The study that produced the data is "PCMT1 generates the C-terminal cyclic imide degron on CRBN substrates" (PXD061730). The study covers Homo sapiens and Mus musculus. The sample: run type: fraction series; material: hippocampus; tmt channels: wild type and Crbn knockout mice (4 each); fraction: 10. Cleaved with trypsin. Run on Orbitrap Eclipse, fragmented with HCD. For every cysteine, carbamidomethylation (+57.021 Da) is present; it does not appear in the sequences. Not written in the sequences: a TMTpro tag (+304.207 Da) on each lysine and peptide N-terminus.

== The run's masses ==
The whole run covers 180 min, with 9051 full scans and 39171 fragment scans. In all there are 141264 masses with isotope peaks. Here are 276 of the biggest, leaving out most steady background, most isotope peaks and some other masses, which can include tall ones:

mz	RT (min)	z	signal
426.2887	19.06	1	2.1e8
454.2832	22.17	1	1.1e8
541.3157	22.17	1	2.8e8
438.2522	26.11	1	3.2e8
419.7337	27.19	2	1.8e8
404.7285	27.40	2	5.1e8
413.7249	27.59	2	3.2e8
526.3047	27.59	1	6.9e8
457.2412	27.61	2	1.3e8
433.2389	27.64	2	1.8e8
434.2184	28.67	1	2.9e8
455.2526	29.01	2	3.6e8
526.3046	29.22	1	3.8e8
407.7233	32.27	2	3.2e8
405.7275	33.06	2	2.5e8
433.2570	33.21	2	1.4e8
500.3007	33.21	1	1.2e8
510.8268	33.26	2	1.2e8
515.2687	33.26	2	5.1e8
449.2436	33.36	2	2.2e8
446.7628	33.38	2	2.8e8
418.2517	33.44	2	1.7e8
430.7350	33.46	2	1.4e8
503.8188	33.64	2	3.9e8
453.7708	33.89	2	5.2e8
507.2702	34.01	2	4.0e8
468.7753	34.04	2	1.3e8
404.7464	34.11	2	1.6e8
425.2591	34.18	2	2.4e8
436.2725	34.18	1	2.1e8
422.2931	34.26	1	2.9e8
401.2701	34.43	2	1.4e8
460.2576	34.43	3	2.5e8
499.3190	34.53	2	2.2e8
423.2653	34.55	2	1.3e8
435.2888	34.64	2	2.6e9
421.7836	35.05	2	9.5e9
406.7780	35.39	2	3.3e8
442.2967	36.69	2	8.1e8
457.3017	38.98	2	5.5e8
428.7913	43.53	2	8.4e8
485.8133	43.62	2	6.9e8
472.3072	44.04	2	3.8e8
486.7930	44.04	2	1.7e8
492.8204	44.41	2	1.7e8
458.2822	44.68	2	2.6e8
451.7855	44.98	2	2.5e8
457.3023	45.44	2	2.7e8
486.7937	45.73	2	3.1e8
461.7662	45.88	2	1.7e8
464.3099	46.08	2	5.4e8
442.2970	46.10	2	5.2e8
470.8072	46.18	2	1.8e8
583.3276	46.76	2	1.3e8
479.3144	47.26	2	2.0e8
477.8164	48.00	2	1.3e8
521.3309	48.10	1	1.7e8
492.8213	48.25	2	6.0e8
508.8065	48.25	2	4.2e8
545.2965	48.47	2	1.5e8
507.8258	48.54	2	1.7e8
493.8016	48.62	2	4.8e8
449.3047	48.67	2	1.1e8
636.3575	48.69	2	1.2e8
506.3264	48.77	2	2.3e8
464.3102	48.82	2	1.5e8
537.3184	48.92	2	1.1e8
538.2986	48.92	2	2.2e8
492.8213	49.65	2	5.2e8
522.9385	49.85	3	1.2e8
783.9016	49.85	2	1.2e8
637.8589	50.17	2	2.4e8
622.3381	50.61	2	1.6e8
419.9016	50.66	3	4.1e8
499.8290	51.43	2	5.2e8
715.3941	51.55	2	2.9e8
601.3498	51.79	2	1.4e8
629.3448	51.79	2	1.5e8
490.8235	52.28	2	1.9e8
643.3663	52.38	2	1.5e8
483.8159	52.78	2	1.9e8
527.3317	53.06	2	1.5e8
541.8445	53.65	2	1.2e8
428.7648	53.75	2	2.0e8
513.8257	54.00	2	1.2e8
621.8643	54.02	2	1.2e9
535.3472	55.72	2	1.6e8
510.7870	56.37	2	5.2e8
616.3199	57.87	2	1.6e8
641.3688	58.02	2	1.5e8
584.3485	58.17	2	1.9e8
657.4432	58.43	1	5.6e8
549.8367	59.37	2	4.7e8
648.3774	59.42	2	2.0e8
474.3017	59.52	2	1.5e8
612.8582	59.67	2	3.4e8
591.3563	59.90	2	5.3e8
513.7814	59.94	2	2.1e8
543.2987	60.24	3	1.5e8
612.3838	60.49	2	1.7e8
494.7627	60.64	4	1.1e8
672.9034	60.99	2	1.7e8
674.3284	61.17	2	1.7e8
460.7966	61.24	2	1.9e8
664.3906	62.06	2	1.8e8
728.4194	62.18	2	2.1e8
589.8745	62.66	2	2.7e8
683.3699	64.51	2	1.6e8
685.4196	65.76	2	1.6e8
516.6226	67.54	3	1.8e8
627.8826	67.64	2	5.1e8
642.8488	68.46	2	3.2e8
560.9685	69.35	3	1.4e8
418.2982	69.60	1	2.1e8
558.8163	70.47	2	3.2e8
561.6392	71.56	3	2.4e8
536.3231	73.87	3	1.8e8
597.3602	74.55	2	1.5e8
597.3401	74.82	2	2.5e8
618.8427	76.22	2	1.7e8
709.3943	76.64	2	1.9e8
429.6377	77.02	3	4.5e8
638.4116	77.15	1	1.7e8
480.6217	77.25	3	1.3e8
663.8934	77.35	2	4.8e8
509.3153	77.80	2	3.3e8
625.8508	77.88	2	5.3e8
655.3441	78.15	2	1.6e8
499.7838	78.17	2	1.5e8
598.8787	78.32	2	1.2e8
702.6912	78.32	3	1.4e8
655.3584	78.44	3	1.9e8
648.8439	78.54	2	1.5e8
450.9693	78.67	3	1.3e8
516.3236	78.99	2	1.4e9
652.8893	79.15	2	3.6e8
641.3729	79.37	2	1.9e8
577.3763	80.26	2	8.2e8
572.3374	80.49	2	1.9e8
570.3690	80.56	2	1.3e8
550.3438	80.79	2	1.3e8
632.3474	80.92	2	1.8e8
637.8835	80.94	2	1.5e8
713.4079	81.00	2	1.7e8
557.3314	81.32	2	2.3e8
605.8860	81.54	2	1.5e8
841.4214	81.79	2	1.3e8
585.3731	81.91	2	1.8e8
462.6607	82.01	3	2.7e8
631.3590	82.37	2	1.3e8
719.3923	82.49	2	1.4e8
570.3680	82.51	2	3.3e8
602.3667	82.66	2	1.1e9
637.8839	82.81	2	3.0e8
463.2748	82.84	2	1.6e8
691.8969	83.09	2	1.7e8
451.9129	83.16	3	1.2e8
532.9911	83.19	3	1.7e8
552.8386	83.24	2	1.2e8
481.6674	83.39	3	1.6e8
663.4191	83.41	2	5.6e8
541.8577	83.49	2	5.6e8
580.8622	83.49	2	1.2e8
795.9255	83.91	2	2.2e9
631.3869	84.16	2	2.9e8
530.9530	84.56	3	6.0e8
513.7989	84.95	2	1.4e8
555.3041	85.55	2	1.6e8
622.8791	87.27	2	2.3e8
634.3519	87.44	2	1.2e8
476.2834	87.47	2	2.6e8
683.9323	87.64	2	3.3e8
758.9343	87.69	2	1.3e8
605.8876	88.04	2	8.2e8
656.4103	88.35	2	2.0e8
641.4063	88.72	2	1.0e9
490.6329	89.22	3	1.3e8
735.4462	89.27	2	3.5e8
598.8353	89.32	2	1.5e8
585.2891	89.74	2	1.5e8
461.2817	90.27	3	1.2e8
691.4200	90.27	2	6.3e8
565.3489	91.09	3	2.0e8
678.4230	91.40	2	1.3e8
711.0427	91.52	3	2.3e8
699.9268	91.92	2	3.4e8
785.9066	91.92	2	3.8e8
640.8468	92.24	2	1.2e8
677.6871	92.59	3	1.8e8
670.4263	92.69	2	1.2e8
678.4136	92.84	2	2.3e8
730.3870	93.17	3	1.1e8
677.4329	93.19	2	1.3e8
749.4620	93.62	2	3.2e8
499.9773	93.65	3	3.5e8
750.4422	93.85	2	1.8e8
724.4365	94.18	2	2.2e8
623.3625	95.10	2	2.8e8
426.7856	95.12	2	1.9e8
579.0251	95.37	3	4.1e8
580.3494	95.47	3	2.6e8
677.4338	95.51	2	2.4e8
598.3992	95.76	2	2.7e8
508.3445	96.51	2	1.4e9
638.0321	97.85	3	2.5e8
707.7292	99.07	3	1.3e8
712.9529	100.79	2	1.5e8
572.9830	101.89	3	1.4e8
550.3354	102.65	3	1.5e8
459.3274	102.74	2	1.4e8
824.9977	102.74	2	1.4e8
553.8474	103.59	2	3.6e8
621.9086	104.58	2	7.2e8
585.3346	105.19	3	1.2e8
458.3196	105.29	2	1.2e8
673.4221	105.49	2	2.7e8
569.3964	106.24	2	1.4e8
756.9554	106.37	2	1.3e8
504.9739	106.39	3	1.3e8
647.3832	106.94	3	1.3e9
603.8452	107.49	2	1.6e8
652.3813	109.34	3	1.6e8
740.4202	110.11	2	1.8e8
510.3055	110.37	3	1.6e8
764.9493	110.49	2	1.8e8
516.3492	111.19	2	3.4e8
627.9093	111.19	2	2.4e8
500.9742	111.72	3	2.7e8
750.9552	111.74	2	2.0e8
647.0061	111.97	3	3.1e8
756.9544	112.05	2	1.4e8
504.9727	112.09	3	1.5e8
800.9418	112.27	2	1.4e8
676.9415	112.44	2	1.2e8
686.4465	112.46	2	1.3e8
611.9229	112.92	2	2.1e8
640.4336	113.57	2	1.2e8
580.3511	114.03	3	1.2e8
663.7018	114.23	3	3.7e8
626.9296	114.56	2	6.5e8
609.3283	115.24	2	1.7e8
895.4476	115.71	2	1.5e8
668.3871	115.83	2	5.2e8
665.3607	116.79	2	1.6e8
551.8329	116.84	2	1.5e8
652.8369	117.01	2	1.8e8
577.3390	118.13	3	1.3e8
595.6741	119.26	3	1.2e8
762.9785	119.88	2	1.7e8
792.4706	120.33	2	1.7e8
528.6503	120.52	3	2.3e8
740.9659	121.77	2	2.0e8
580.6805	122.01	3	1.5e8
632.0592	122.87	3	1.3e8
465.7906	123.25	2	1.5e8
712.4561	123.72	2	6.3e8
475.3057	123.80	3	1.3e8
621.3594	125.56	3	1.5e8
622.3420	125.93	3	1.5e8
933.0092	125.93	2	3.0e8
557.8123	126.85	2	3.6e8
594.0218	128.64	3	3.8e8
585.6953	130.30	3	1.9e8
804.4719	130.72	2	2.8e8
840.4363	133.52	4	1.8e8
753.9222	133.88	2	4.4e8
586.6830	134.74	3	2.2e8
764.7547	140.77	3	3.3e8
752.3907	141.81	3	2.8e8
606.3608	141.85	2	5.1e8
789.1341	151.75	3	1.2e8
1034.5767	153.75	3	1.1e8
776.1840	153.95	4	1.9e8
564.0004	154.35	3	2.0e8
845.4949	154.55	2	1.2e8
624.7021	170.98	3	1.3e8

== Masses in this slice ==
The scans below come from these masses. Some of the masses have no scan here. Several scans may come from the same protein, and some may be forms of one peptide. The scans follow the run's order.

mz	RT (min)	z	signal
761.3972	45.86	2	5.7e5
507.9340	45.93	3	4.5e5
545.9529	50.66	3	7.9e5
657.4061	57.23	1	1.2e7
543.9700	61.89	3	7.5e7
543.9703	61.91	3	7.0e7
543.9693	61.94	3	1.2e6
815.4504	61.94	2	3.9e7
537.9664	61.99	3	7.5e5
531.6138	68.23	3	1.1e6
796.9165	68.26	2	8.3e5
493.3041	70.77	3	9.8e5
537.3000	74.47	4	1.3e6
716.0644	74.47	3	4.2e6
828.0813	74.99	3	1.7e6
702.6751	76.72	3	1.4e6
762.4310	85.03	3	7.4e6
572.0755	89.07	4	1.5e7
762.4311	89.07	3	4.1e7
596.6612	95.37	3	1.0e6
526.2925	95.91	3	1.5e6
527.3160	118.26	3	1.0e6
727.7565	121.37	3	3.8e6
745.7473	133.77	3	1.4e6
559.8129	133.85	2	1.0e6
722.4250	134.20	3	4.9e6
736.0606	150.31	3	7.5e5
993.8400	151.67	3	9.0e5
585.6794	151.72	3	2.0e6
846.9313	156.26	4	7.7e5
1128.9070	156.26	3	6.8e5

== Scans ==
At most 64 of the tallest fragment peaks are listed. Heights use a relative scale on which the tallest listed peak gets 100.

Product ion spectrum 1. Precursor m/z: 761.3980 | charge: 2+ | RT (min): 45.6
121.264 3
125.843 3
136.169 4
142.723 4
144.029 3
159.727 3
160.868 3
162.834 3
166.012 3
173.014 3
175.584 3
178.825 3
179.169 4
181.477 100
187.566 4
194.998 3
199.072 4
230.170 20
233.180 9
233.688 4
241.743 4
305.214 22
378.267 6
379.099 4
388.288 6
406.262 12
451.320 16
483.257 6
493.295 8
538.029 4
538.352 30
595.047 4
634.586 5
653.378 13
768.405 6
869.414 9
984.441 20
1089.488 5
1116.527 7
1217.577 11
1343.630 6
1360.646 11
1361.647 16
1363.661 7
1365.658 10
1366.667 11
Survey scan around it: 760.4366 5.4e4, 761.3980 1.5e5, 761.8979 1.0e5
Candidate: TSSSSDDSK - 99%
What each peak is: y2 at 538.35, intact tag at 305.21, b7 at 984.44, y1 at 451.32, y3 at 653.38, b1 at 406.26, b6 at 869.41, b2 at 493.30, y8 at 1116.53, y4 at 768.41, a1 at 378.27

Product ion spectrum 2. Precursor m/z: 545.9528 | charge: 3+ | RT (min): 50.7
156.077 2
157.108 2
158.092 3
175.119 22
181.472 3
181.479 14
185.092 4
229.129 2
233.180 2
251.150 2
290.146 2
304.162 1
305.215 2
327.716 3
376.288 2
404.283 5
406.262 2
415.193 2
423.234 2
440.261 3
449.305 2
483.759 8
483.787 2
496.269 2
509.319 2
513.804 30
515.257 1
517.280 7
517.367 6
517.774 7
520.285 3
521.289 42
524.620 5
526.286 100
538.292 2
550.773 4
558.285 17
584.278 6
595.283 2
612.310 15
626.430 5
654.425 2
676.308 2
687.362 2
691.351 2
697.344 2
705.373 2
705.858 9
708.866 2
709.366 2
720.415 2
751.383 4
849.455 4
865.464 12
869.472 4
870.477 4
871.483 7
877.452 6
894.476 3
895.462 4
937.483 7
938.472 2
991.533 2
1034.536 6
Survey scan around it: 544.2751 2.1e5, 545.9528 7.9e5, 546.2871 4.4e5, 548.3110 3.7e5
Candidate: TDPSVRPM[Oxidation]QER - 99%
What each peak is: y9-CH4SO++ at 526.29, b2 at 521.29, y1 at 175.12, y9++ at 558.29, y5-CH4SO at 612.31, parent-CH4SO+++ at 524.62, internal PSVR at 440.26, y1-NH3 at 158.09, intact tag at 305.22, b4 at 705.37, b1 at 406.26, b4-H2O at 687.36, y3-NH3 at 415.19, y5 at 676.31, y1-H2O at 157.11, y2 at 304.16, y4-CH4SO at 515.26

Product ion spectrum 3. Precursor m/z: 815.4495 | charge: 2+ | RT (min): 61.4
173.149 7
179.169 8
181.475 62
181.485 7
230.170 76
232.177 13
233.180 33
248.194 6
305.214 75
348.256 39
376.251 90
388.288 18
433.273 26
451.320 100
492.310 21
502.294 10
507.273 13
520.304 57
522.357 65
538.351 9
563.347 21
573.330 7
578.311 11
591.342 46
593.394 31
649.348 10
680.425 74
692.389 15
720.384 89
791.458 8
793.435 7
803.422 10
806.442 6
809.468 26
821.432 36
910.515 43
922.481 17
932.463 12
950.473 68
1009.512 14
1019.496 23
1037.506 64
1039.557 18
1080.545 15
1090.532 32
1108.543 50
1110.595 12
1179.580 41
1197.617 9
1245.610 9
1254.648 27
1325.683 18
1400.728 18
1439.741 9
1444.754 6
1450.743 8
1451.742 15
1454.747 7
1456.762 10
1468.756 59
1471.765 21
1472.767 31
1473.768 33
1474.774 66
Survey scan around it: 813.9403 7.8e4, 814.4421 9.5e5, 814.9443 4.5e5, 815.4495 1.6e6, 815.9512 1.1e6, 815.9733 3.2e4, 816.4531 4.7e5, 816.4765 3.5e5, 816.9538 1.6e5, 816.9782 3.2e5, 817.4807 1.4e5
Candidate: AGSAETESAAK - 99%
What each peak is: y1 at 451.32, b1 at 376.25, b5 at 720.38, intact tag at 305.21, y4 at 680.43, b7 at 950.47, y2 at 522.36, b8 at 1037.51, b3 at 520.30, b9 at 1108.54, b4 at 591.34, y6 at 910.52, b10 at 1179.58, a1 at 348.26, b6 at 821.43, b9-H2O at 1090.53, y3 at 593.39, y10 at 1254.65, b2 at 433.27, y5 at 809.47, b8-H2O at 1019.50, a4 at 563.35, a3 at 492.31, y7 at 1039.56, a7 at 922.48, a9 at 1080.55, a5 at 692.39, a8 at 1009.51, b7-H2O at 932.46, y8 at 1110.60, b6-H2O at 803.42, b3-H2O at 502.29, y9 at 1197.62, y5-H2O at 791.46, a6 at 793.44, b4-H2O at 573.33, parent-H2O++ at 806.44

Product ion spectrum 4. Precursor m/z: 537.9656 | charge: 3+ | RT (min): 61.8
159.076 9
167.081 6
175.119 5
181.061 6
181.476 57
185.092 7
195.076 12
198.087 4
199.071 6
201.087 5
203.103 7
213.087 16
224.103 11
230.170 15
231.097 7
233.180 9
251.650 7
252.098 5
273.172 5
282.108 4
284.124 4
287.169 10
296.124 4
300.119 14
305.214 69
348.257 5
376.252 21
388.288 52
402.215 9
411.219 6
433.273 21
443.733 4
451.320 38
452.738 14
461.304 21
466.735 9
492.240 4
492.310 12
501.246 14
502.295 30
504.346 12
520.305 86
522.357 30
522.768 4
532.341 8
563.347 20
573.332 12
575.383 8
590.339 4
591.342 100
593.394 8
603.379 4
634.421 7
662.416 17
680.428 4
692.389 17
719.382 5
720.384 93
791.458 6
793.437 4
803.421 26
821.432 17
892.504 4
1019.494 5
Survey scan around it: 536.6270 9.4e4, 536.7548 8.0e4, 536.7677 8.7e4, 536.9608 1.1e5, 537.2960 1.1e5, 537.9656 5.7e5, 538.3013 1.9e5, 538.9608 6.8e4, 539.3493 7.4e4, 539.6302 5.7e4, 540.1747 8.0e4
Candidate: AGSAETE[Dehydrated]SAAK - 45% or AGSAETES[Dehydrated]AAK - 40% or AGSAET[Dehydrated]ESAAK - 5%
What each peak is for the first candidate: b4 at 591.34, b5 at 720.38, b3 at 520.31, intact tag at 305.21, y1 at 451.32, y2 at 522.36, b3-H2O at 502.30, b6-H2O at 803.42, b2 at 433.27, b1 at 376.25, a4 at 563.35, b6 at 821.43, y4-H2O at 662.42, a5 at 692.39, internal TE[Dehydrated] at 213.09, internal TE[Dehydrated]S at 300.12, b4-H2O at 573.33, a3 at 492.31, internal TE[Dehydrated]-H2O at 195.08, y2-H2O at 504.35, internal SA at 159.08, y3 at 593.39, y3-H2O at 575.38, internal TE[Dehydrated]-CO at 185.09, internal ET at 231.10, internal ET-CO at 203.10, y5 at 791.46, internal E[Dehydrated]S at 199.07, internal E[Dehydrated]S-H2O at 181.06, a1 at 348.26, internal AE at 201.09, b8 at 1019.49, a6 at 793.44, internal TE[Dehydrated]S-H2O at 282.11, y4 at 680.43, y6 at 892.50

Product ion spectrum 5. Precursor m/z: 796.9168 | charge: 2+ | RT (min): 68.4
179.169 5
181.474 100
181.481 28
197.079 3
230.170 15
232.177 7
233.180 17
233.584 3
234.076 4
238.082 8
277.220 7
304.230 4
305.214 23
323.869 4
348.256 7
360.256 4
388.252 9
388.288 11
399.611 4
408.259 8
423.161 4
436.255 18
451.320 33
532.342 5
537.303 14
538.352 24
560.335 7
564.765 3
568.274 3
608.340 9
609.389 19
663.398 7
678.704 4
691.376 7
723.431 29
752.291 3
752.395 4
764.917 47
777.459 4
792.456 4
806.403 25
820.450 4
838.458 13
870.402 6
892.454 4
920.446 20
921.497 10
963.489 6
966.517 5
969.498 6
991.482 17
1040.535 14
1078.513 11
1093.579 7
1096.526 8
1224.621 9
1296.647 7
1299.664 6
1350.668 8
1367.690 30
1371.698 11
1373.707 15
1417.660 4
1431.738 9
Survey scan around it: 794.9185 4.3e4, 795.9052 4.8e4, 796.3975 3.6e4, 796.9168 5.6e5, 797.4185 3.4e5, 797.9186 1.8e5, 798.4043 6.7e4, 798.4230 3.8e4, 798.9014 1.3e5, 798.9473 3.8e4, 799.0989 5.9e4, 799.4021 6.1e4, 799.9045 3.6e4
Candidate: MTAM[Oxidation]DNASK - 99%
What each peak is: parent-CH4SO++ at 764.92, y1 at 451.32, y4 at 723.43, b5-CH4SO at 806.40, y2 at 538.35, intact tag at 305.21, b6-CH4SO at 920.45, y3 at 609.39, b1 at 436.26, b7-CH4SO at 991.48, b2 at 537.30, y5 at 838.46, b8-CH4SO at 1078.51, y6-CH4SO at 921.50, b3 at 608.34, a1 at 408.26, y8-CH4SO at 1093.58, b4-CH4SO at 691.38, b5 at 870.40, y5-H2O at 820.45

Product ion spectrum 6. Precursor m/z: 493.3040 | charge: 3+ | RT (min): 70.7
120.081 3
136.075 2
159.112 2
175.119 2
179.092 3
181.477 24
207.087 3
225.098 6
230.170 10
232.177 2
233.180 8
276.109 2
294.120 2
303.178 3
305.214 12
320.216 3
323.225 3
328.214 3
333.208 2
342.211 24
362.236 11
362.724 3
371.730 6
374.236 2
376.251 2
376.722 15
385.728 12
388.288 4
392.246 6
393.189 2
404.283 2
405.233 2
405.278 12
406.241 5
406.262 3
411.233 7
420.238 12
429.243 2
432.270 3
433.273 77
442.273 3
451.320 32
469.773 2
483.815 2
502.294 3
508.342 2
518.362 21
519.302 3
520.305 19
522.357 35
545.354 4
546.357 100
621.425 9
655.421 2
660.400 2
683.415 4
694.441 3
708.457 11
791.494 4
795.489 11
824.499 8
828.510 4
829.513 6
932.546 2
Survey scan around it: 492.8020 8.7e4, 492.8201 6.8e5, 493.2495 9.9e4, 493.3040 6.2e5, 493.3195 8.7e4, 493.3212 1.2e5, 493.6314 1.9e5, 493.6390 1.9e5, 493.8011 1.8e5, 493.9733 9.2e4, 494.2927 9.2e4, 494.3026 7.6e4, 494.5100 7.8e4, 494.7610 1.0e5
Candidate: GAIHSSVAK - 99%
What each peak is: b3 at 546.36, b2 at 433.27, y2 at 522.36, y1 at 451.32, b4++ at 342.21, a3 at 518.36, b5-H2O++ at 376.72, intact tag at 305.21, b6-H2O++ at 420.24, b5++ at 385.73, a2 at 405.28, y4 at 708.46, y5 at 795.49, b1 at 362.24, y3 at 621.43, internal HS at 225.10, b4 at 683.42, internal HS-H2O at 207.09, b4-H2O++ at 333.21, a4 at 655.42, y6 at 932.55, b6++ at 429.24, b7-H2O++ at 469.77

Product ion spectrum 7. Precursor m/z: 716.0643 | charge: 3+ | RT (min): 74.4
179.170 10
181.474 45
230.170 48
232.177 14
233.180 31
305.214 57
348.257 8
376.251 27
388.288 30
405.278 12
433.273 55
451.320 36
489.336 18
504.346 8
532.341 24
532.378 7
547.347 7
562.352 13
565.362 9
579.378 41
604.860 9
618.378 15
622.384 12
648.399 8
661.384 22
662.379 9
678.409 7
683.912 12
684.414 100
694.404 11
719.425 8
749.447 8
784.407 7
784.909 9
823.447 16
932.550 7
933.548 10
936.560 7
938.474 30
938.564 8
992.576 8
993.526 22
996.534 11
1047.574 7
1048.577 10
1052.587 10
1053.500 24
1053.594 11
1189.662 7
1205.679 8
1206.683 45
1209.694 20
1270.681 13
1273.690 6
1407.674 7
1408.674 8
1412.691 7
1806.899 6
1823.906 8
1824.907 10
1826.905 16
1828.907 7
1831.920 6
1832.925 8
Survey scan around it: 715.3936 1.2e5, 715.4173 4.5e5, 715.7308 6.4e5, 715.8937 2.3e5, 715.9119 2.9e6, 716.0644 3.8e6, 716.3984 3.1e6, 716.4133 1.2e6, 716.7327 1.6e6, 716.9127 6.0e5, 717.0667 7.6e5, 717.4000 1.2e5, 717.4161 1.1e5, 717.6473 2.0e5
Candidate: QVEKN[Deamidated]DEDQK - 99%
What each peak is: intact tag at 305.21, b1 at 433.27, y2 at 579.38, y1 at 451.32, y5 at 938.47, y6 at 1053.50, b2 at 532.34, b3 at 661.38, y4 at 823.45, y2-NH3 at 562.35, a1 at 405.28, y3 at 694.40, b6++ at 662.38, b5++ at 604.86, b8++ isotope at 784.91, a2 at 504.35, b8++ at 784.41, b4++ at 547.35

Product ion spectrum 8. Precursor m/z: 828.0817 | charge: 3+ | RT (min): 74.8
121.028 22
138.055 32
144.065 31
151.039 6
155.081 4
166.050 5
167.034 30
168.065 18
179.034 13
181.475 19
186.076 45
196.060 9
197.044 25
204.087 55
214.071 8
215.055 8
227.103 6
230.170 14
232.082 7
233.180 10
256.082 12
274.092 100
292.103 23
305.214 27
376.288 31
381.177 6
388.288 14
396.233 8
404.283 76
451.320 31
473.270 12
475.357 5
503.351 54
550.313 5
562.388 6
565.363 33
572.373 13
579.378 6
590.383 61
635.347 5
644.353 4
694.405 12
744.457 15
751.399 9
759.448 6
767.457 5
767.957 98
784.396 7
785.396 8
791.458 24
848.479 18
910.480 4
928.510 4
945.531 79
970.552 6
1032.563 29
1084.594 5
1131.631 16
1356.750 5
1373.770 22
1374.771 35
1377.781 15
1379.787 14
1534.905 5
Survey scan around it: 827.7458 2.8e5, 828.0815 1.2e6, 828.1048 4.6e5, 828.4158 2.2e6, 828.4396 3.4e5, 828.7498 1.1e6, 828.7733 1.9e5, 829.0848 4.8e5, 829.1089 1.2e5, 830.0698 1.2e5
Candidate: VVS[Glycan:O-HexNAc1Hex1NeuAc2]PGPENK - 90%
What each peak is: ox NeuAc-H2O at 274.09, Y0++ at 767.96, y6 at 945.53, b1 at 404.28, b3 at 590.38, ox HexNAc at 204.09, b2 at 503.35, ox HexNAc-H2O at 186.08, y2 at 565.36, ox HexNAc fragment at 138.06, a1 at 376.29, y1 at 451.32, ox HexNAc fragment at 144.07, y7 at 1032.56, intact tag at 305.21, y4 at 791.46, ox NeuAc at 292.10, y5 at 848.48, ox HexNAc-2H2O at 168.07, y8 at 1131.63, b5 at 744.46, b3-H2O at 572.37, y3 at 694.41, y6++ at 473.27, y4++ at 396.23, a3 at 562.39, internal PE at 227.10, internal PGPE at 381.18, b7 at 970.55, a2 at 475.36, b8 at 1084.59, Y0 at 1534.91, internal PG at 155.08, y6-NH3 at 928.51

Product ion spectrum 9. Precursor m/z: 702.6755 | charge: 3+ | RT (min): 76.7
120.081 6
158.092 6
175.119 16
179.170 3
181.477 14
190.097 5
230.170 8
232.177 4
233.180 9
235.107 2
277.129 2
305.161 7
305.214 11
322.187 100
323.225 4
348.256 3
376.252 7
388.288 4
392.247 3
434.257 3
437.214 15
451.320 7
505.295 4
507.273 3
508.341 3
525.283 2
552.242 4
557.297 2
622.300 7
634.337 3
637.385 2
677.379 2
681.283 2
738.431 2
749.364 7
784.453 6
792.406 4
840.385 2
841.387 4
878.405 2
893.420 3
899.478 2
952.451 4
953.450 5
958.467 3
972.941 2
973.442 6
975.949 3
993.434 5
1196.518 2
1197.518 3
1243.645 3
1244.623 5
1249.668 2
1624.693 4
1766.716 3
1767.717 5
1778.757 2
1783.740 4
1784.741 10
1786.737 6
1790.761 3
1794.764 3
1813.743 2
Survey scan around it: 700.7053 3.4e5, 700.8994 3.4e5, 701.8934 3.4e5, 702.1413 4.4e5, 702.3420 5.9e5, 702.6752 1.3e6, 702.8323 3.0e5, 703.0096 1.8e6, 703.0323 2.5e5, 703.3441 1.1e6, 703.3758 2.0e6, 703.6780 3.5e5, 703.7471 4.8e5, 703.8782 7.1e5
Candidate: AEEDEDKEDDFR - 99%
What each peak is: y2 at 322.19, y1 at 175.12, y3 at 437.21, intact tag at 305.21, b1 at 376.25, y2-NH3 at 305.16, b4 at 749.36, imm(F) at 120.08, y1-NH3 at 158.09, b6 at 993.43, b2 at 505.30, internal DEDK at 792.41, y4 at 552.24, a1 at 348.26, b3 at 634.34, y6++ at 557.30, internal EDK at 677.38, b5 at 878.41, y5 at 681.28

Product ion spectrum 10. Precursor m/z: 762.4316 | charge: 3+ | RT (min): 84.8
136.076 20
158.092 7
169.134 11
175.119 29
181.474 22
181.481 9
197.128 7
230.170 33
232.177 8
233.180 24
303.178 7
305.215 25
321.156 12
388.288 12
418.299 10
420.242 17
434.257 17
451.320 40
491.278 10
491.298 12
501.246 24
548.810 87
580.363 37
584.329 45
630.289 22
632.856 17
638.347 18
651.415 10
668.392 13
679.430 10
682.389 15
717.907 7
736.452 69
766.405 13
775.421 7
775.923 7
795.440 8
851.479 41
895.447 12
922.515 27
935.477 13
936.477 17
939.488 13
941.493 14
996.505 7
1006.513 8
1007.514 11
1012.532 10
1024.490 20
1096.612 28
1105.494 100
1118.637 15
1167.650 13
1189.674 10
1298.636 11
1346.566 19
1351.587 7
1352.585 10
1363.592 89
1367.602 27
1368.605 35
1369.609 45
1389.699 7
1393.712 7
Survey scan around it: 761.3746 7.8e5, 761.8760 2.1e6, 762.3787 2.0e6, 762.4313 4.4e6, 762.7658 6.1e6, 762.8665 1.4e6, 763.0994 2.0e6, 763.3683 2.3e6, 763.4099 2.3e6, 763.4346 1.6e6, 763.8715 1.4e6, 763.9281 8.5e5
Candidate: EKDDAPVADGVEK - 99%
What each peak is: b4++ at 548.81, y4 at 736.45, b5++ at 584.33, y5 at 851.48, y1 at 451.32, y2 at 580.36, b4 at 1096.61, y6 at 922.52, intact tag at 305.22, b1 at 434.26, b6++ at 632.86, y8 at 1118.64, b7++ at 682.39, b5 at 1167.65, b3++ at 491.30, y9 at 1189.67, y3 at 679.43, b8++ at 717.91, b9++ isotope at 775.92, b9++ at 775.42
Probable second peptide in the scan: DAFQEEYYR (2+), giving y1 at 175.12, b2 at 491.28, y3 at 501.25, y4 at 630.29, b3 at 638.35, b4 at 766.41, b5 at 895.45, b6 at 1024.49, y8 at 1105.49

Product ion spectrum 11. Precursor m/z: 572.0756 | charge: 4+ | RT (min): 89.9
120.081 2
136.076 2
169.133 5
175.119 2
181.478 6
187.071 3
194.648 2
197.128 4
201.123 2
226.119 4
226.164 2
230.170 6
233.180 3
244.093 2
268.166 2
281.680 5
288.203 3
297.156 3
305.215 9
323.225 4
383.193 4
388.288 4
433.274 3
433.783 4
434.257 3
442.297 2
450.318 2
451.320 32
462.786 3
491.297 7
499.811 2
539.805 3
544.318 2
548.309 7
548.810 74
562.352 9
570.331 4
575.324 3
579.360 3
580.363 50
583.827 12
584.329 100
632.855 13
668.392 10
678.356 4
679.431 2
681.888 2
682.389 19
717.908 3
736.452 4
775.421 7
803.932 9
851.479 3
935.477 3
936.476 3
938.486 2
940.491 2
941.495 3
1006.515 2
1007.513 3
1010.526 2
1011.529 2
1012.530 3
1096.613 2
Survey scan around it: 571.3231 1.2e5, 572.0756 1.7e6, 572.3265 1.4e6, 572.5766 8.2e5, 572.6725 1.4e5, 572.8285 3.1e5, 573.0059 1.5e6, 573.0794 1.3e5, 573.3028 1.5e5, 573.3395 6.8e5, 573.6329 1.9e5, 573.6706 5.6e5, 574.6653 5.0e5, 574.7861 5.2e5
Same neutral mass as scan 10, at another charge, but 5 min later. The peaks in common include scan 10's b7++, b8++, b9++, y1, y2, y3, y4 and y5.
Candidate: EKDDAPVADGVEK - 99%
What each peak is: b5++ at 584.33, b4++ at 548.81, y2 at 580.36, y1 at 451.32, b7++ at 682.39, b6++ at 632.86, y2-H2O at 562.35, intact tag at 305.22, b10++ at 803.93, b9++ at 775.42, b3++ at 491.30, y2-H2O++ at 281.68, internal PV-CO at 169.13, b2++ at 433.78, internal DAPV at 383.19, internal PV at 197.13, y4 at 736.45, b4-H2O++ at 539.81, b8++ at 717.91, b1 at 434.26, b5-H2O++ at 575.32, internal DA at 187.07, y5 at 851.48, internal ADG at 244.09, b4 at 1096.61, y3 at 679.43, y1++ at 226.16, internal APV at 268.17

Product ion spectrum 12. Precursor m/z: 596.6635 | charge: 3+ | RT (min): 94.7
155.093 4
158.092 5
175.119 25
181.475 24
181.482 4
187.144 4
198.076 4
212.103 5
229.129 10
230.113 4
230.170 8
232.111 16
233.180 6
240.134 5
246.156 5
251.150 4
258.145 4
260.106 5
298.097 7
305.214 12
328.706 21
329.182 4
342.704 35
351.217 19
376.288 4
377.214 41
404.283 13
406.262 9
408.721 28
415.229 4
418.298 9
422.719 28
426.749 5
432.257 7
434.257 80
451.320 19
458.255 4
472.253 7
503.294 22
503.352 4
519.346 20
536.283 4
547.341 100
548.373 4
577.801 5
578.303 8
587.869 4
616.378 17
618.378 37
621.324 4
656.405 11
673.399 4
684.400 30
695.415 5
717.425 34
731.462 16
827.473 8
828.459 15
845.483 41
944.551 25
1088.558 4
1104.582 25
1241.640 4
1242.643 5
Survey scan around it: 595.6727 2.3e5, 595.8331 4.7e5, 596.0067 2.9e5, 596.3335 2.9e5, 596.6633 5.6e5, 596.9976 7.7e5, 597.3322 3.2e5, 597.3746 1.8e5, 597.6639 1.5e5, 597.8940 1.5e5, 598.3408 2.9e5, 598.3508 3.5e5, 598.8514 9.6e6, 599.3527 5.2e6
Candidate: EIHCVQTIASVAR - 99%
What each peak is: b2 at 547.34, b1 at 434.26, y8 at 845.48, b3++ at 342.70, y7 at 717.43, b3 at 684.40, b4++ at 422.72, y1 at 175.12, y10 at 1104.58, y9 at 944.55, y5 at 503.29, a2 at 519.35, y6 at 616.38, internal CV-CO at 232.11, y8-NH3 at 828.46, intact tag at 305.21, a3 at 656.41, y2-NH3 at 229.13, a1 at 406.26, y8-H2O at 827.47, y4 at 432.26, b5++ at 472.25, internal HC at 298.10, y1-NH3 at 158.09, y11 isotope at 1242.64, y2 at 246.16, b7-H2O++ at 577.80, internal ASV-H2O at 240.13, internal QT-H2O at 212.10, internal CV at 260.11, y4-NH3 at 415.23, internal QT at 230.11, internal ASV at 258.15, y11 at 1241.64, b6++ at 536.28, internal IH at 251.15, y11++ at 621.32, internal VQT at 329.18

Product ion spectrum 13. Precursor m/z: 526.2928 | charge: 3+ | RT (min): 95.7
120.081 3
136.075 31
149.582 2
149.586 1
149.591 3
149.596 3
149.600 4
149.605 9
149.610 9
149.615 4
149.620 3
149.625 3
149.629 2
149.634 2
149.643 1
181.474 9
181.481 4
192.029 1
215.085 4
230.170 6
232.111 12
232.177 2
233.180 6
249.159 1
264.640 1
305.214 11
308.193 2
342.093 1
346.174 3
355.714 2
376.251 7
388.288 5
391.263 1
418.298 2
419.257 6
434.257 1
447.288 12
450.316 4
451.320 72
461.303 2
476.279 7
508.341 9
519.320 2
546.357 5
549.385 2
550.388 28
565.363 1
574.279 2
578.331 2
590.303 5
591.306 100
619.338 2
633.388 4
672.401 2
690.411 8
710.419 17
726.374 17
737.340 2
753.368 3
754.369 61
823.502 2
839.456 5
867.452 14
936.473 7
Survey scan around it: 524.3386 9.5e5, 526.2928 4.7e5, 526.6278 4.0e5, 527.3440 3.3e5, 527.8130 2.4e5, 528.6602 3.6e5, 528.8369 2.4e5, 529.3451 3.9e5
Candidate: NGDYLCVK - 99%
What each peak is: b3 at 591.31, y1 at 451.32, b4 at 754.37, imm(Y) at 136.08, y2 at 550.39, a4 at 726.37, y3 at 710.42, b5 at 867.45, intact tag at 305.21, b2 at 476.28, b1 at 419.26, a5 at 839.46, b4-NH3 at 737.34, y4 at 823.50, y3++ at 355.71, b3-NH3 at 574.28, a1 at 391.26

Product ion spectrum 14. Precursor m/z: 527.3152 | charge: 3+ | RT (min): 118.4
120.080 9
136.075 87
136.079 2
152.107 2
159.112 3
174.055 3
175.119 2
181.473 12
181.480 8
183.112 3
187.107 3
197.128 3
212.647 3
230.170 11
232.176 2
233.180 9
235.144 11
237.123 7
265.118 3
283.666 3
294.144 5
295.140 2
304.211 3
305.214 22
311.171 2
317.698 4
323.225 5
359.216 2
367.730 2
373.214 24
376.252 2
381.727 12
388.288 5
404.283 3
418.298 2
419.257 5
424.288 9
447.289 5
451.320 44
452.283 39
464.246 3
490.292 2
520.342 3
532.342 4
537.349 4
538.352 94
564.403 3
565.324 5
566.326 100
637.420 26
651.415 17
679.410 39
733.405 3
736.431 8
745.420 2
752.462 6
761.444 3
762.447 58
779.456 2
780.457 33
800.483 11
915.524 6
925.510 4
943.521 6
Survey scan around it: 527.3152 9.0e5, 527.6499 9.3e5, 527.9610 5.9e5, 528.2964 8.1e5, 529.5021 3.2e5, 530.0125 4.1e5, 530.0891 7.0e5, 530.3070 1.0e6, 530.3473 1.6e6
Candidate: FNLTYVSK - 99%
What each peak is: b2 at 566.33, y2 at 538.35, imm(Y) at 136.08, b4-H2O at 762.45, y1 at 451.32, b3 at 679.41, b1 at 452.28, b4 at 780.46, y3 at 637.42, intact tag at 305.21, a3 at 651.42, y4 at 800.48, a1 at 424.29, imm(F) at 120.08, internal TY-CO at 237.12, b5 at 943.52, a4 at 752.46, a5 at 915.52, b5-H2O at 925.51, internal VS at 187.11, y2-H2O at 520.34, internal TY at 265.12, internal VS-CO at 159.11

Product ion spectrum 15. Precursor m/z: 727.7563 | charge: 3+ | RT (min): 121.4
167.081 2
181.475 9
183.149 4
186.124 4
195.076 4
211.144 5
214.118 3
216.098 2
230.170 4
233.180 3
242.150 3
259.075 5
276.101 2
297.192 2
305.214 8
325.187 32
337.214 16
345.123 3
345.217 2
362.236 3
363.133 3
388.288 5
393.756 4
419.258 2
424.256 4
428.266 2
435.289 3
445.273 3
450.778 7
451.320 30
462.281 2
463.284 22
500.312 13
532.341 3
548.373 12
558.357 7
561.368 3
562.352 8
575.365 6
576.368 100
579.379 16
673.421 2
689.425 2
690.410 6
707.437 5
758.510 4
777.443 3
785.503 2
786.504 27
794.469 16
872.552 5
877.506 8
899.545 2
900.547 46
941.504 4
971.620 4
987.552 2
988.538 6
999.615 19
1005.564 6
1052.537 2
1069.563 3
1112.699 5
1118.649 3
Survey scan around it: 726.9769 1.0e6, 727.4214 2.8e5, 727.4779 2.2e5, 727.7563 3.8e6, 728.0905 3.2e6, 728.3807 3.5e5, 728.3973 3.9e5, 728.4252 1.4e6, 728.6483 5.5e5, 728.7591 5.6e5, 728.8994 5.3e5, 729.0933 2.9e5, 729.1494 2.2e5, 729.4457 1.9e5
Candidate: GTLPLNVIQM[Oxidation]SQQK - 99%
What each peak is: b3 at 576.37, b6 at 900.55, internal PLN at 325.19, y1 at 451.32, b5 at 786.50, b2 at 463.28, b7 at 999.62, y2 at 579.38, y4 at 794.47, a3 at 548.37, y5-CH4SO at 877.51, y2-NH3 at 562.35, intact tag at 305.21, b3-H2O at 558.36, y3-NH3 at 690.41, y6-CH4SO at 1005.56, y3 at 707.44, b8 at 1112.70, internal LP at 211.14, a6 at 872.55, y5 at 941.50, internal LP-CO at 183.15, a7 at 971.62, a5 at 758.51, internal PLNV at 424.26, internal NV-CO at 186.12, b1 at 362.24, internal IQ at 242.15, y4-NH3 at 777.44, y2-H2O at 561.37, y6 at 1069.56, internal QM[Oxidation]S-H2O at 345.12, internal QM[Oxidation]S at 363.13, a2 at 435.29, y7-CH4SO at 1118.65, b2-H2O at 445.27, internal NV at 214.12, internal QM[Oxidation] at 276.10, b4 at 673.42, y6-NH3 at 1052.54, internal SQ at 216.10, y3-H2O at 689.43

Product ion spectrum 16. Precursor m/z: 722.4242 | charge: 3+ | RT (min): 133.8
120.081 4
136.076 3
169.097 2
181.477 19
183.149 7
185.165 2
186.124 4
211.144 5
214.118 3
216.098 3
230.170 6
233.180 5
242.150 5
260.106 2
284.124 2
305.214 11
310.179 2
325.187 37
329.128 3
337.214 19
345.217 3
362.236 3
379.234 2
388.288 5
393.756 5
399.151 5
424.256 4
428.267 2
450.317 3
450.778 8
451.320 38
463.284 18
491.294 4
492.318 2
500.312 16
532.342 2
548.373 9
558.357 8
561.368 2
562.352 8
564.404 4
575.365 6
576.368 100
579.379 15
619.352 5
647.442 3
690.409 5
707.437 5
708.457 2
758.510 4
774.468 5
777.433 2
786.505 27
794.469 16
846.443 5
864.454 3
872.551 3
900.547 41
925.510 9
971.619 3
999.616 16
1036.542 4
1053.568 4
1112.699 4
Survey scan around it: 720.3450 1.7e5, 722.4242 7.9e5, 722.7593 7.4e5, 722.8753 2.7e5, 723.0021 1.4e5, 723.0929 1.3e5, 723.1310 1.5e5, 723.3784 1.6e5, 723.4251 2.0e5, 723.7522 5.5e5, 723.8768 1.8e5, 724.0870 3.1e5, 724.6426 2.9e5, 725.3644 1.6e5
Compared with scan 15, this peptide measures about 16.00 Da lighter. Recurring here: scan 15's b5, b6, b7, b8, y1, y2, y3 and y4. Moved by the same mass: that scan's y5 to 925.51, y6 to 1053.57.
Candidate: GTLPLNVIQMSQQK - 99%
What each peak is: b3 at 576.37, b6 at 900.55, y1 at 451.32, internal PLN at 325.19, b5 at 786.51, b2 at 463.28, b7 at 999.62, y4 at 794.47, y2 at 579.38, intact tag at 305.21, a3 at 548.37, y5 at 925.51, y2-NH3 at 562.35, b3-H2O at 558.36, internal LP-CO at 183.15, y3 at 707.44, y3-NH3 at 690.41, internal LP at 211.14, internal IQ at 242.15, b8 at 1112.70, y6 at 1053.57, a5 at 758.51, internal PLNV at 424.26, internal NV-CO at 186.12, y6-NH3 at 1036.54, a6 at 872.55, b1 at 362.24, a7 at 971.62, internal SQ at 216.10, internal NV at 214.12, y2-H2O at 561.37, internal QM at 260.11

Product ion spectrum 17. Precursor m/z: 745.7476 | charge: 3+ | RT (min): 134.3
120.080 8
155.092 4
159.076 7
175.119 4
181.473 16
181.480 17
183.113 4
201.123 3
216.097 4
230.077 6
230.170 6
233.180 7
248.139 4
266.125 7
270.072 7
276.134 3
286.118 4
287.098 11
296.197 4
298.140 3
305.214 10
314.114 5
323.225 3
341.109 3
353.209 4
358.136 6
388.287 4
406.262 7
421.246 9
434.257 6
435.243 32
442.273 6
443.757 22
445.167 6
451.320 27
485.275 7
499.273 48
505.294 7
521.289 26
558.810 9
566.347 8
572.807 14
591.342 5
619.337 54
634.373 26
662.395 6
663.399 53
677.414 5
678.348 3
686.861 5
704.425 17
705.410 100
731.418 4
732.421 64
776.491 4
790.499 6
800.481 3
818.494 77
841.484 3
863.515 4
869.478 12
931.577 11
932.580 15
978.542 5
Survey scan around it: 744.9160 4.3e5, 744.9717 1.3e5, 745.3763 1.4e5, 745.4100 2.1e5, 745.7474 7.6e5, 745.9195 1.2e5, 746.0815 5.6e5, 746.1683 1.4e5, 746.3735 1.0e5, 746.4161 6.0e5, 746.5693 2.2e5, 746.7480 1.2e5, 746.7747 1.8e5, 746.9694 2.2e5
Candidate: EANIHQFIDSLPDK - 99%
What each peak is: b4 at 732.42, b3 at 619.34, y3 at 663.40, b6++ at 499.27, b5++ at 435.24, y1 at 451.32, a4 at 704.43, b7++ at 572.81, b5 at 869.48, intact tag at 305.21, imm(F) at 120.08, y2 at 566.35, internal HQ at 266.13, a1 at 406.26, b2 at 505.29, b1 at 434.26, a3 at 591.34, y6 at 978.54, b9++ at 686.86, y5 at 863.52, internal SL-H2O at 183.11, internal QF-CO at 248.14, a5 at 841.48, internal SL at 201.12, b9-NH3++ at 678.35, internal QF at 276.13

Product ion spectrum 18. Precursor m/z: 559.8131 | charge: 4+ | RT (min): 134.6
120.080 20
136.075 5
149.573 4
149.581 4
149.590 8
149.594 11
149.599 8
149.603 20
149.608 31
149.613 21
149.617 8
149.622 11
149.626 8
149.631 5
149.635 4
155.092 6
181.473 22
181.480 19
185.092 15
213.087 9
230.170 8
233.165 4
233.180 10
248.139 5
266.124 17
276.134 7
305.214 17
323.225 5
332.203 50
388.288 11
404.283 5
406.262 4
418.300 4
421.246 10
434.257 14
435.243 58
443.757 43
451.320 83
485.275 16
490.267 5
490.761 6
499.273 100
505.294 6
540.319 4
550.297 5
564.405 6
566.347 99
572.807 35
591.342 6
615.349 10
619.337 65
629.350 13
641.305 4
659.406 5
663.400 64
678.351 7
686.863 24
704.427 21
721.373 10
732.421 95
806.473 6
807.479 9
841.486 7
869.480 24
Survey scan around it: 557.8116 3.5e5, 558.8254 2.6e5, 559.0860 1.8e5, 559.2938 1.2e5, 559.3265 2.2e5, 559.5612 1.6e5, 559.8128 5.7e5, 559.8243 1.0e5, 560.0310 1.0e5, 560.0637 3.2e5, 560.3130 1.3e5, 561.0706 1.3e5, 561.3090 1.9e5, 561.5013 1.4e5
Candidate: EANIHQFIDSLPDK at M+1 - 99%
What each peak is: b6++ at 499.27, y2 at 566.35, b4 at 732.42, y1 at 451.32, b3 at 619.34, y3 at 663.40, b5++ at 435.24, y3++ at 332.20, b7++ at 572.81, b5 at 869.48, b9++ at 686.86, a4 at 704.43, imm(F) at 120.08, internal HQ at 266.12, intact tag at 305.21, internal PD-CO at 185.09, b1 at 434.26, b8++ at 629.35, b10-H2O++ at 721.37, internal PD at 213.09, a5 at 841.49, internal QF at 276.13, b9-NH3++ at 678.35, a3 at 591.34, b2 at 505.29, b6-NH3++ at 490.76, b6-H2O++ at 490.27, internal QF-CO at 248.14, a1 at 406.26

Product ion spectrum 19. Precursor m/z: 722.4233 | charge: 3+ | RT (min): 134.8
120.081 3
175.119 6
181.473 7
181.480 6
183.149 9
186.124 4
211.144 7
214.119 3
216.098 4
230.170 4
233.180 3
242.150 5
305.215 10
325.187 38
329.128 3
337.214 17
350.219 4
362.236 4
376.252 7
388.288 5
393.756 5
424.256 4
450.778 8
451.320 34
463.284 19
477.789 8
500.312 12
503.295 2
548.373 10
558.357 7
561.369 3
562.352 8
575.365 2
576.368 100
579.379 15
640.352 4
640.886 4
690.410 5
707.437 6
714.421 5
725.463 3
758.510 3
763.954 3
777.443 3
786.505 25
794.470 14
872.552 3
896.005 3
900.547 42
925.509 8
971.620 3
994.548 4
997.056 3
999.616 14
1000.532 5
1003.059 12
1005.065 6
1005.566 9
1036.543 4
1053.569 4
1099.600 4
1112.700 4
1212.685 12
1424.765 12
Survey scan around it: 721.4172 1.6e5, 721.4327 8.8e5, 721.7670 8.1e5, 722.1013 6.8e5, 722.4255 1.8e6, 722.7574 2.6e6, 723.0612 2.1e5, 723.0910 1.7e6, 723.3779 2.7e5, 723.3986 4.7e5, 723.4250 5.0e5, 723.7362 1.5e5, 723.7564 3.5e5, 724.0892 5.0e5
The same precursor as scan 16. Shared peaks include that scan's b7, b8, y1, y2, y3, y4, y5 and y6.
Candidate: GTLPLNVIQMSQQK - 99%
What each peak is: b3 at 576.37, b6 at 900.55, internal PLN at 325.19, y1 at 451.32, b5 at 786.51, b2 at 463.28, y2 at 579.38, b7 at 999.62, y4 at 794.47, intact tag at 305.22, a3 at 548.37, internal LP-CO at 183.15, y5 at 925.51, y2-NH3 at 562.35, b3-H2O at 558.36, internal LP at 211.14, y3 at 707.44, internal IQ at 242.15, y3-NH3 at 690.41, internal PLNV at 424.26, b1 at 362.24, b8 at 1112.70, internal SQ at 216.10, y6 at 1053.57, internal NV-CO at 186.12, y6-NH3 at 1036.54, a5 at 758.51, y4-NH3 at 777.44, y2-H2O at 561.37, a7 at 971.62, internal NV at 214.12, a6 at 872.55

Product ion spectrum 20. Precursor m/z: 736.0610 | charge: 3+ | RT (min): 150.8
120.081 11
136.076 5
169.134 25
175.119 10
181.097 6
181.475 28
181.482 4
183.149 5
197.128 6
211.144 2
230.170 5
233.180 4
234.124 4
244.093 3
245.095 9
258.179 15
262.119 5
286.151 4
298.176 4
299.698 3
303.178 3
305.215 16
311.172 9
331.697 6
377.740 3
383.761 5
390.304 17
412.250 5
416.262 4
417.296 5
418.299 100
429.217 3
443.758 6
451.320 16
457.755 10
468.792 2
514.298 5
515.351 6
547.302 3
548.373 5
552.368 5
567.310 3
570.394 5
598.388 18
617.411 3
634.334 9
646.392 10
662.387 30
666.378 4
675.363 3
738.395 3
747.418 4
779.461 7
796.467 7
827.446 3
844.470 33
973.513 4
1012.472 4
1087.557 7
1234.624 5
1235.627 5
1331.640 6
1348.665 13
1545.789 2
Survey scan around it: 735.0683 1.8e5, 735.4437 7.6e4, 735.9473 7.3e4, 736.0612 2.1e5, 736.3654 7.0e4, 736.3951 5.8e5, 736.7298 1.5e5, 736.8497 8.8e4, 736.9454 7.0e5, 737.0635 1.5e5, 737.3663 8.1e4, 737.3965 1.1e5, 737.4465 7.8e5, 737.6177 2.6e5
Candidate: IPM[Oxidation]PVNFNEPLSMLQR - 99%
What each peak is: b1 at 418.30, y7 at 844.47, b3 at 662.39, internal PV-CO at 169.13, b3-CH4SO at 598.39, a1 at 390.30, intact tag at 305.22, y11 at 1348.67, imm(F) at 120.08, y1 at 175.12, internal PVN at 311.17, internal PM[Oxidation] at 245.10, y5 at 634.33, y9 at 1087.56, y11-NH3 at 1331.64, b2 at 515.35, internal PV at 197.13, internal NF at 262.12, internal PL-CO at 183.15, y10 isotope at 1235.63, y10 at 1234.62, y8 at 973.51, internal PLS at 298.18, y2-NH3 at 286.15, y6 at 747.42, internal NF-CO at 234.12, y3 at 416.26, y7-NH3 at 827.45, y2 at 303.18, internal NE at 244.09, internal PLSM at 429.22, y4 at 547.30, internal PL at 211.14

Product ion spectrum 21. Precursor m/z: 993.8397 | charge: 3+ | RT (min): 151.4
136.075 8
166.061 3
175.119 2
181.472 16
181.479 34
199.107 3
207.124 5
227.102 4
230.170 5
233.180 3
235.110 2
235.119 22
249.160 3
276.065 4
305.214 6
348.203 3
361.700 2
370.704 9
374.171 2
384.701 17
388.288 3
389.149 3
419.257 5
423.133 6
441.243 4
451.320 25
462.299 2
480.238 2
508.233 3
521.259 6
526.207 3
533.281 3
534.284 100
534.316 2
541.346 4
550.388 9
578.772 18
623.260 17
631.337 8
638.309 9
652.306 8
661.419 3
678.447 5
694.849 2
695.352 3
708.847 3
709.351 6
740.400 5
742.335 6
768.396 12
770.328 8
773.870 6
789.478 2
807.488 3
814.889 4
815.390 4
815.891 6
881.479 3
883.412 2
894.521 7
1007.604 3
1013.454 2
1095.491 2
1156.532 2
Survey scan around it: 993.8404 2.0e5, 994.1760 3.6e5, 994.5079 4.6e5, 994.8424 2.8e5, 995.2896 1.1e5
Candidate: NDPHLCDFIETYYLSEQVK - 99%
What each peak is: b2 at 534.28, y1 at 451.32, internal PH at 235.12, b7++ at 578.77, internal PHLCD at 623.26, b4++ at 384.70, b4 at 768.40, y2 at 550.39, b8++ at 652.31, imm(Y) at 136.08, b3 at 631.34, internal PHLCDF at 770.33, y5 at 894.52, intact tag at 305.21, internal CDF at 423.13, b11-H2O++ 2nd isotope at 815.89, b6++ at 521.26, b1 at 419.26, internal PH-CO at 207.12, y3 at 678.45, a4 at 740.40, b11-H2O++ isotope at 815.39, internal CD at 276.07, b5++ at 441.24, b11-H2O++ at 814.89, internal LCD at 389.15, y4 at 807.49, internal PHL at 348.20, b5 at 881.48, internal PHLC at 508.23, b9++ at 708.85, y3-NH3 at 661.42, y6 at 1007.60, internal HLCD at 526.21, y4-H2O at 789.48, b7 at 1156.53

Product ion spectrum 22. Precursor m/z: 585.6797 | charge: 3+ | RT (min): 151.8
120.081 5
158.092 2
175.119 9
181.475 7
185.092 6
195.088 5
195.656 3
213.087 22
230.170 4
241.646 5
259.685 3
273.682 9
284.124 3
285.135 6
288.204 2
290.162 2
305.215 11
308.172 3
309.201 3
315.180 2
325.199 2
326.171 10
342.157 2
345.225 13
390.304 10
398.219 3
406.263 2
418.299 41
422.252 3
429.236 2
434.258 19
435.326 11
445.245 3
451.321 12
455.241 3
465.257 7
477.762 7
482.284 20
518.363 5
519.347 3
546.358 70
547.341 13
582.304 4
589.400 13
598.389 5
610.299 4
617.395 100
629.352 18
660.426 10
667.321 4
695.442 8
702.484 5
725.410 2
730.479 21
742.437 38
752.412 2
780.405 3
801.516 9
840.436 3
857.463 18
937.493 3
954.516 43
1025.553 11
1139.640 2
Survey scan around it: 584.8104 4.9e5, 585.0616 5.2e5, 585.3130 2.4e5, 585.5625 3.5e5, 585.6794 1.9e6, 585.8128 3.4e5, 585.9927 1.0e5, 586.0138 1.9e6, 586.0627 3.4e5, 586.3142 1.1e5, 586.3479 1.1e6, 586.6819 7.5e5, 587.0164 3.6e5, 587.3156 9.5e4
Candidate: LQALAPDLFHGLR - 99%
What each peak is: b3 at 617.40, b2 at 546.36, y8 at 954.52, b1 at 418.30, y6 at 742.44, internal PD at 213.09, b4 at 730.48, y4 at 482.28, y7 at 857.46, y5 at 629.35, a3 at 589.40, y3 at 345.23, y9 at 1025.55, intact tag at 305.22, a1 at 390.30, internal PDL at 326.17, y1 at 175.12, b5 at 801.52, y4-NH3 at 465.26, y8++ at 477.76, internal FH at 285.14, internal PD-CO at 185.09, a4 at 702.48, internal HG at 195.09, y4++ at 241.65, imm(F) at 120.08, a2 at 518.36, internal PDLFHG at 667.32, internal PDLFH at 610.30, y8-NH3 at 937.49, y7-NH3 at 840.44, internal APD at 284.12, internal HGL at 308.17, internal LFHG at 455.24, internal LFH at 398.22, y1-NH3 at 158.09, y6-NH3 at 725.41, y5++ at 315.18, y2 at 288.20, y7++ at 429.24, internal FHG at 342.16

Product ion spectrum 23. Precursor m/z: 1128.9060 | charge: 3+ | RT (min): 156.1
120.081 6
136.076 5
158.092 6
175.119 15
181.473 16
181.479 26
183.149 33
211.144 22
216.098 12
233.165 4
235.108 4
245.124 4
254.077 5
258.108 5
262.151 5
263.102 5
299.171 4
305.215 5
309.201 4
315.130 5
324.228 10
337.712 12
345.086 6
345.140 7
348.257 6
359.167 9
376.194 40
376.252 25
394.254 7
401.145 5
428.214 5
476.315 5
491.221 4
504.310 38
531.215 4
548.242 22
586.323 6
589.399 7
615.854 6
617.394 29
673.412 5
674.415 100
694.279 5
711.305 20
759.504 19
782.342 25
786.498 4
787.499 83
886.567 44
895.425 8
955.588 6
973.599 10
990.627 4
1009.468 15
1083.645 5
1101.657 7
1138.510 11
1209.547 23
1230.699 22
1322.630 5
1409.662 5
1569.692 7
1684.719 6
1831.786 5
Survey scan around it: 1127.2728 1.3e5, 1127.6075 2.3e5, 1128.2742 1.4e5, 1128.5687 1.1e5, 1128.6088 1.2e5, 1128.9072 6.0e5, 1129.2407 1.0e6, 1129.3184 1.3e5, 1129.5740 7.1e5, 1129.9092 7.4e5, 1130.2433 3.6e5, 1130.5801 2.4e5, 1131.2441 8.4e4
Candidate: AQLGIVSQEPILFDCSIAENIAYGDNSR - 99%
What each peak is: b4 at 674.42, b5 at 787.50, b6 at 886.57, y3 at 376.19, b2 at 504.31, internal PI-CO at 183.15, b3 at 617.39, b1 at 376.25, y7 at 782.34, y11 at 1209.55, b9 at 1230.70, internal PI at 211.14, y5 at 548.24, y6 at 711.31, a5 at 759.50, y9 at 1009.47, y1 at 175.12, internal SQ at 216.10, y10 at 1138.51, internal PIL at 324.23, b7 at 973.60, y3-NH3 at 359.17, y8 at 895.43, b8 at 1101.66, a3 at 589.40, internal SQE at 345.14, y14 at 1569.69, imm(F) at 120.08, y15 at 1684.72, a1 at 348.26, b7-H2O at 955.59, y1-NH3 at 158.09, internal PILFD at 586.32, internal AEN at 315.13, b8-H2O at 1083.65, internal QE at 258.11, y13 at 1409.66, a2 at 476.32, y2 at 262.15, internal IAEN at 428.21, intact tag at 305.22, internal FD at 263.10, imm(Y) at 136.08, y6-NH3 at 694.28, y16 at 1831.79, y12 at 1322.63, y4 at 491.22, internal QLG at 299.17, y2-NH3 at 245.12, y5-NH3 at 531.22, internal AY at 235.11

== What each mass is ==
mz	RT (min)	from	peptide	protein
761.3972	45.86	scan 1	TSSSSDDSK	Zdhhc5
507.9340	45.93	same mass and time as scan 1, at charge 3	TSSSSDDSK	Zdhhc5
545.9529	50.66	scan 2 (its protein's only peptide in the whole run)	TDPSVRPM[Oxidation]QER	Ociad1 (rests on one peptide)
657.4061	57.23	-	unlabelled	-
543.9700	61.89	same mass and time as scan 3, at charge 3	AGSAETESAAK	Gap43
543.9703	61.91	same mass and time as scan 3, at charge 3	AGSAETESAAK	Gap43
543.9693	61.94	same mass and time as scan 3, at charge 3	AGSAETESAAK	Gap43
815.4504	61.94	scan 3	AGSAETESAAK	Gap43
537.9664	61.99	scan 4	AGSAETE[Dehydrated]SAAK (site uncertain)	Gap43
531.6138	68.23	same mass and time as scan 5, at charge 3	MTAM[Oxidation]DNASK	Atp5f1c
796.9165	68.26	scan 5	MTAM[Oxidation]DNASK	Atp5f1c
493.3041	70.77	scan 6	GAIHSSVAK	Atp5f1c
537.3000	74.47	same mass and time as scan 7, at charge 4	QVEKN[Deamidated]DEDQK	Gap43
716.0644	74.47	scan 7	QVEKN[Deamidated]DEDQK	Gap43
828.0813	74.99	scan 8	VVS[Glycan:O-HexNAc1Hex1NeuAc2]PGPENK	Shisa6
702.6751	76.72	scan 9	AEEDEDKEDDFR	Zdhhc5
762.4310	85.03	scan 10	EKDDAPVADGVEK	Gap43
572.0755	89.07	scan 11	EKDDAPVADGVEK	Gap43
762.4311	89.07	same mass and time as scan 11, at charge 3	EKDDAPVADGVEK	Gap43
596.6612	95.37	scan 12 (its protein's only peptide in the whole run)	EIHCVQTIASVAR	Wdr24 (rests on one peptide)
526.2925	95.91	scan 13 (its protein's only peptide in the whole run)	NGDYLCVK	Eif3b (rests on one peptide)
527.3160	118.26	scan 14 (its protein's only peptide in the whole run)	FNLTYVSK	Tars3 (rests on one peptide)
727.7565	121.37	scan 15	GTLPLNVIQM[Oxidation]SQQK	Shisa6
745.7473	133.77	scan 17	EANIHQFIDSLPDK	Abcb1a (or a close relative)
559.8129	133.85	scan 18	EANIHQFIDSLPDK at M+1	Abcb1a (or a close relative)
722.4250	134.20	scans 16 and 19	GTLPLNVIQMSQQK	Shisa6
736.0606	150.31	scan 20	IPM[Oxidation]PVNFNEPLSMLQR	Osbp (or a close relative)
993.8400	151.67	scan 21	NDPHLCDFIETYYLSEQVK	Fth1
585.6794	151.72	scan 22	LQALAPDLFHGLR	Lrrtm1
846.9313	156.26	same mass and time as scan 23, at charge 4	AQLGIVSQEPILFDCSIAENIAYGDNSR	Abcb1a (or a close relative)
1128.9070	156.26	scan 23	AQLGIVSQEPILFDCSIAENIAYGDNSR	Abcb1a (or a close relative)

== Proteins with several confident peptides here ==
- Scans 1 and 9: 2 peptides of Palmitoyltransferase ZDHHC5 (Zdhhc5, Q8VDZ4). These scans cover residues 76-87 and 583-591 of its 715 residues.
- Scans 3, 4, 7, 10 and 11: 3 peptides of Neuromodulin (Gap43, P06837). These scans cover residues 10-19, 68-80 and 126-136 of its 227 residues.
- Scans 5 and 6: 2 peptides of ATP synthase F(1) complex subunit gamma, mitochondrial (Atp5f1c, Q91VR2). These scans cover residues 104-112 and 254-262 of its 298 residues.
- Scans 8, 15, 16 and 19: 2 peptides of Protein shisa-6 (Shisa6, Q3UH99). These scans cover residues 164-172 and 364-377 of its 525 residues.
- Scans 17, 18 and 23: 2 peptides of ATP-dependent translocase ABCB1 (Abcb1a, P21447). These scans cover residues 1107-1134 and 1147-1160 of its 1276 residues. Each could also come from a close relative.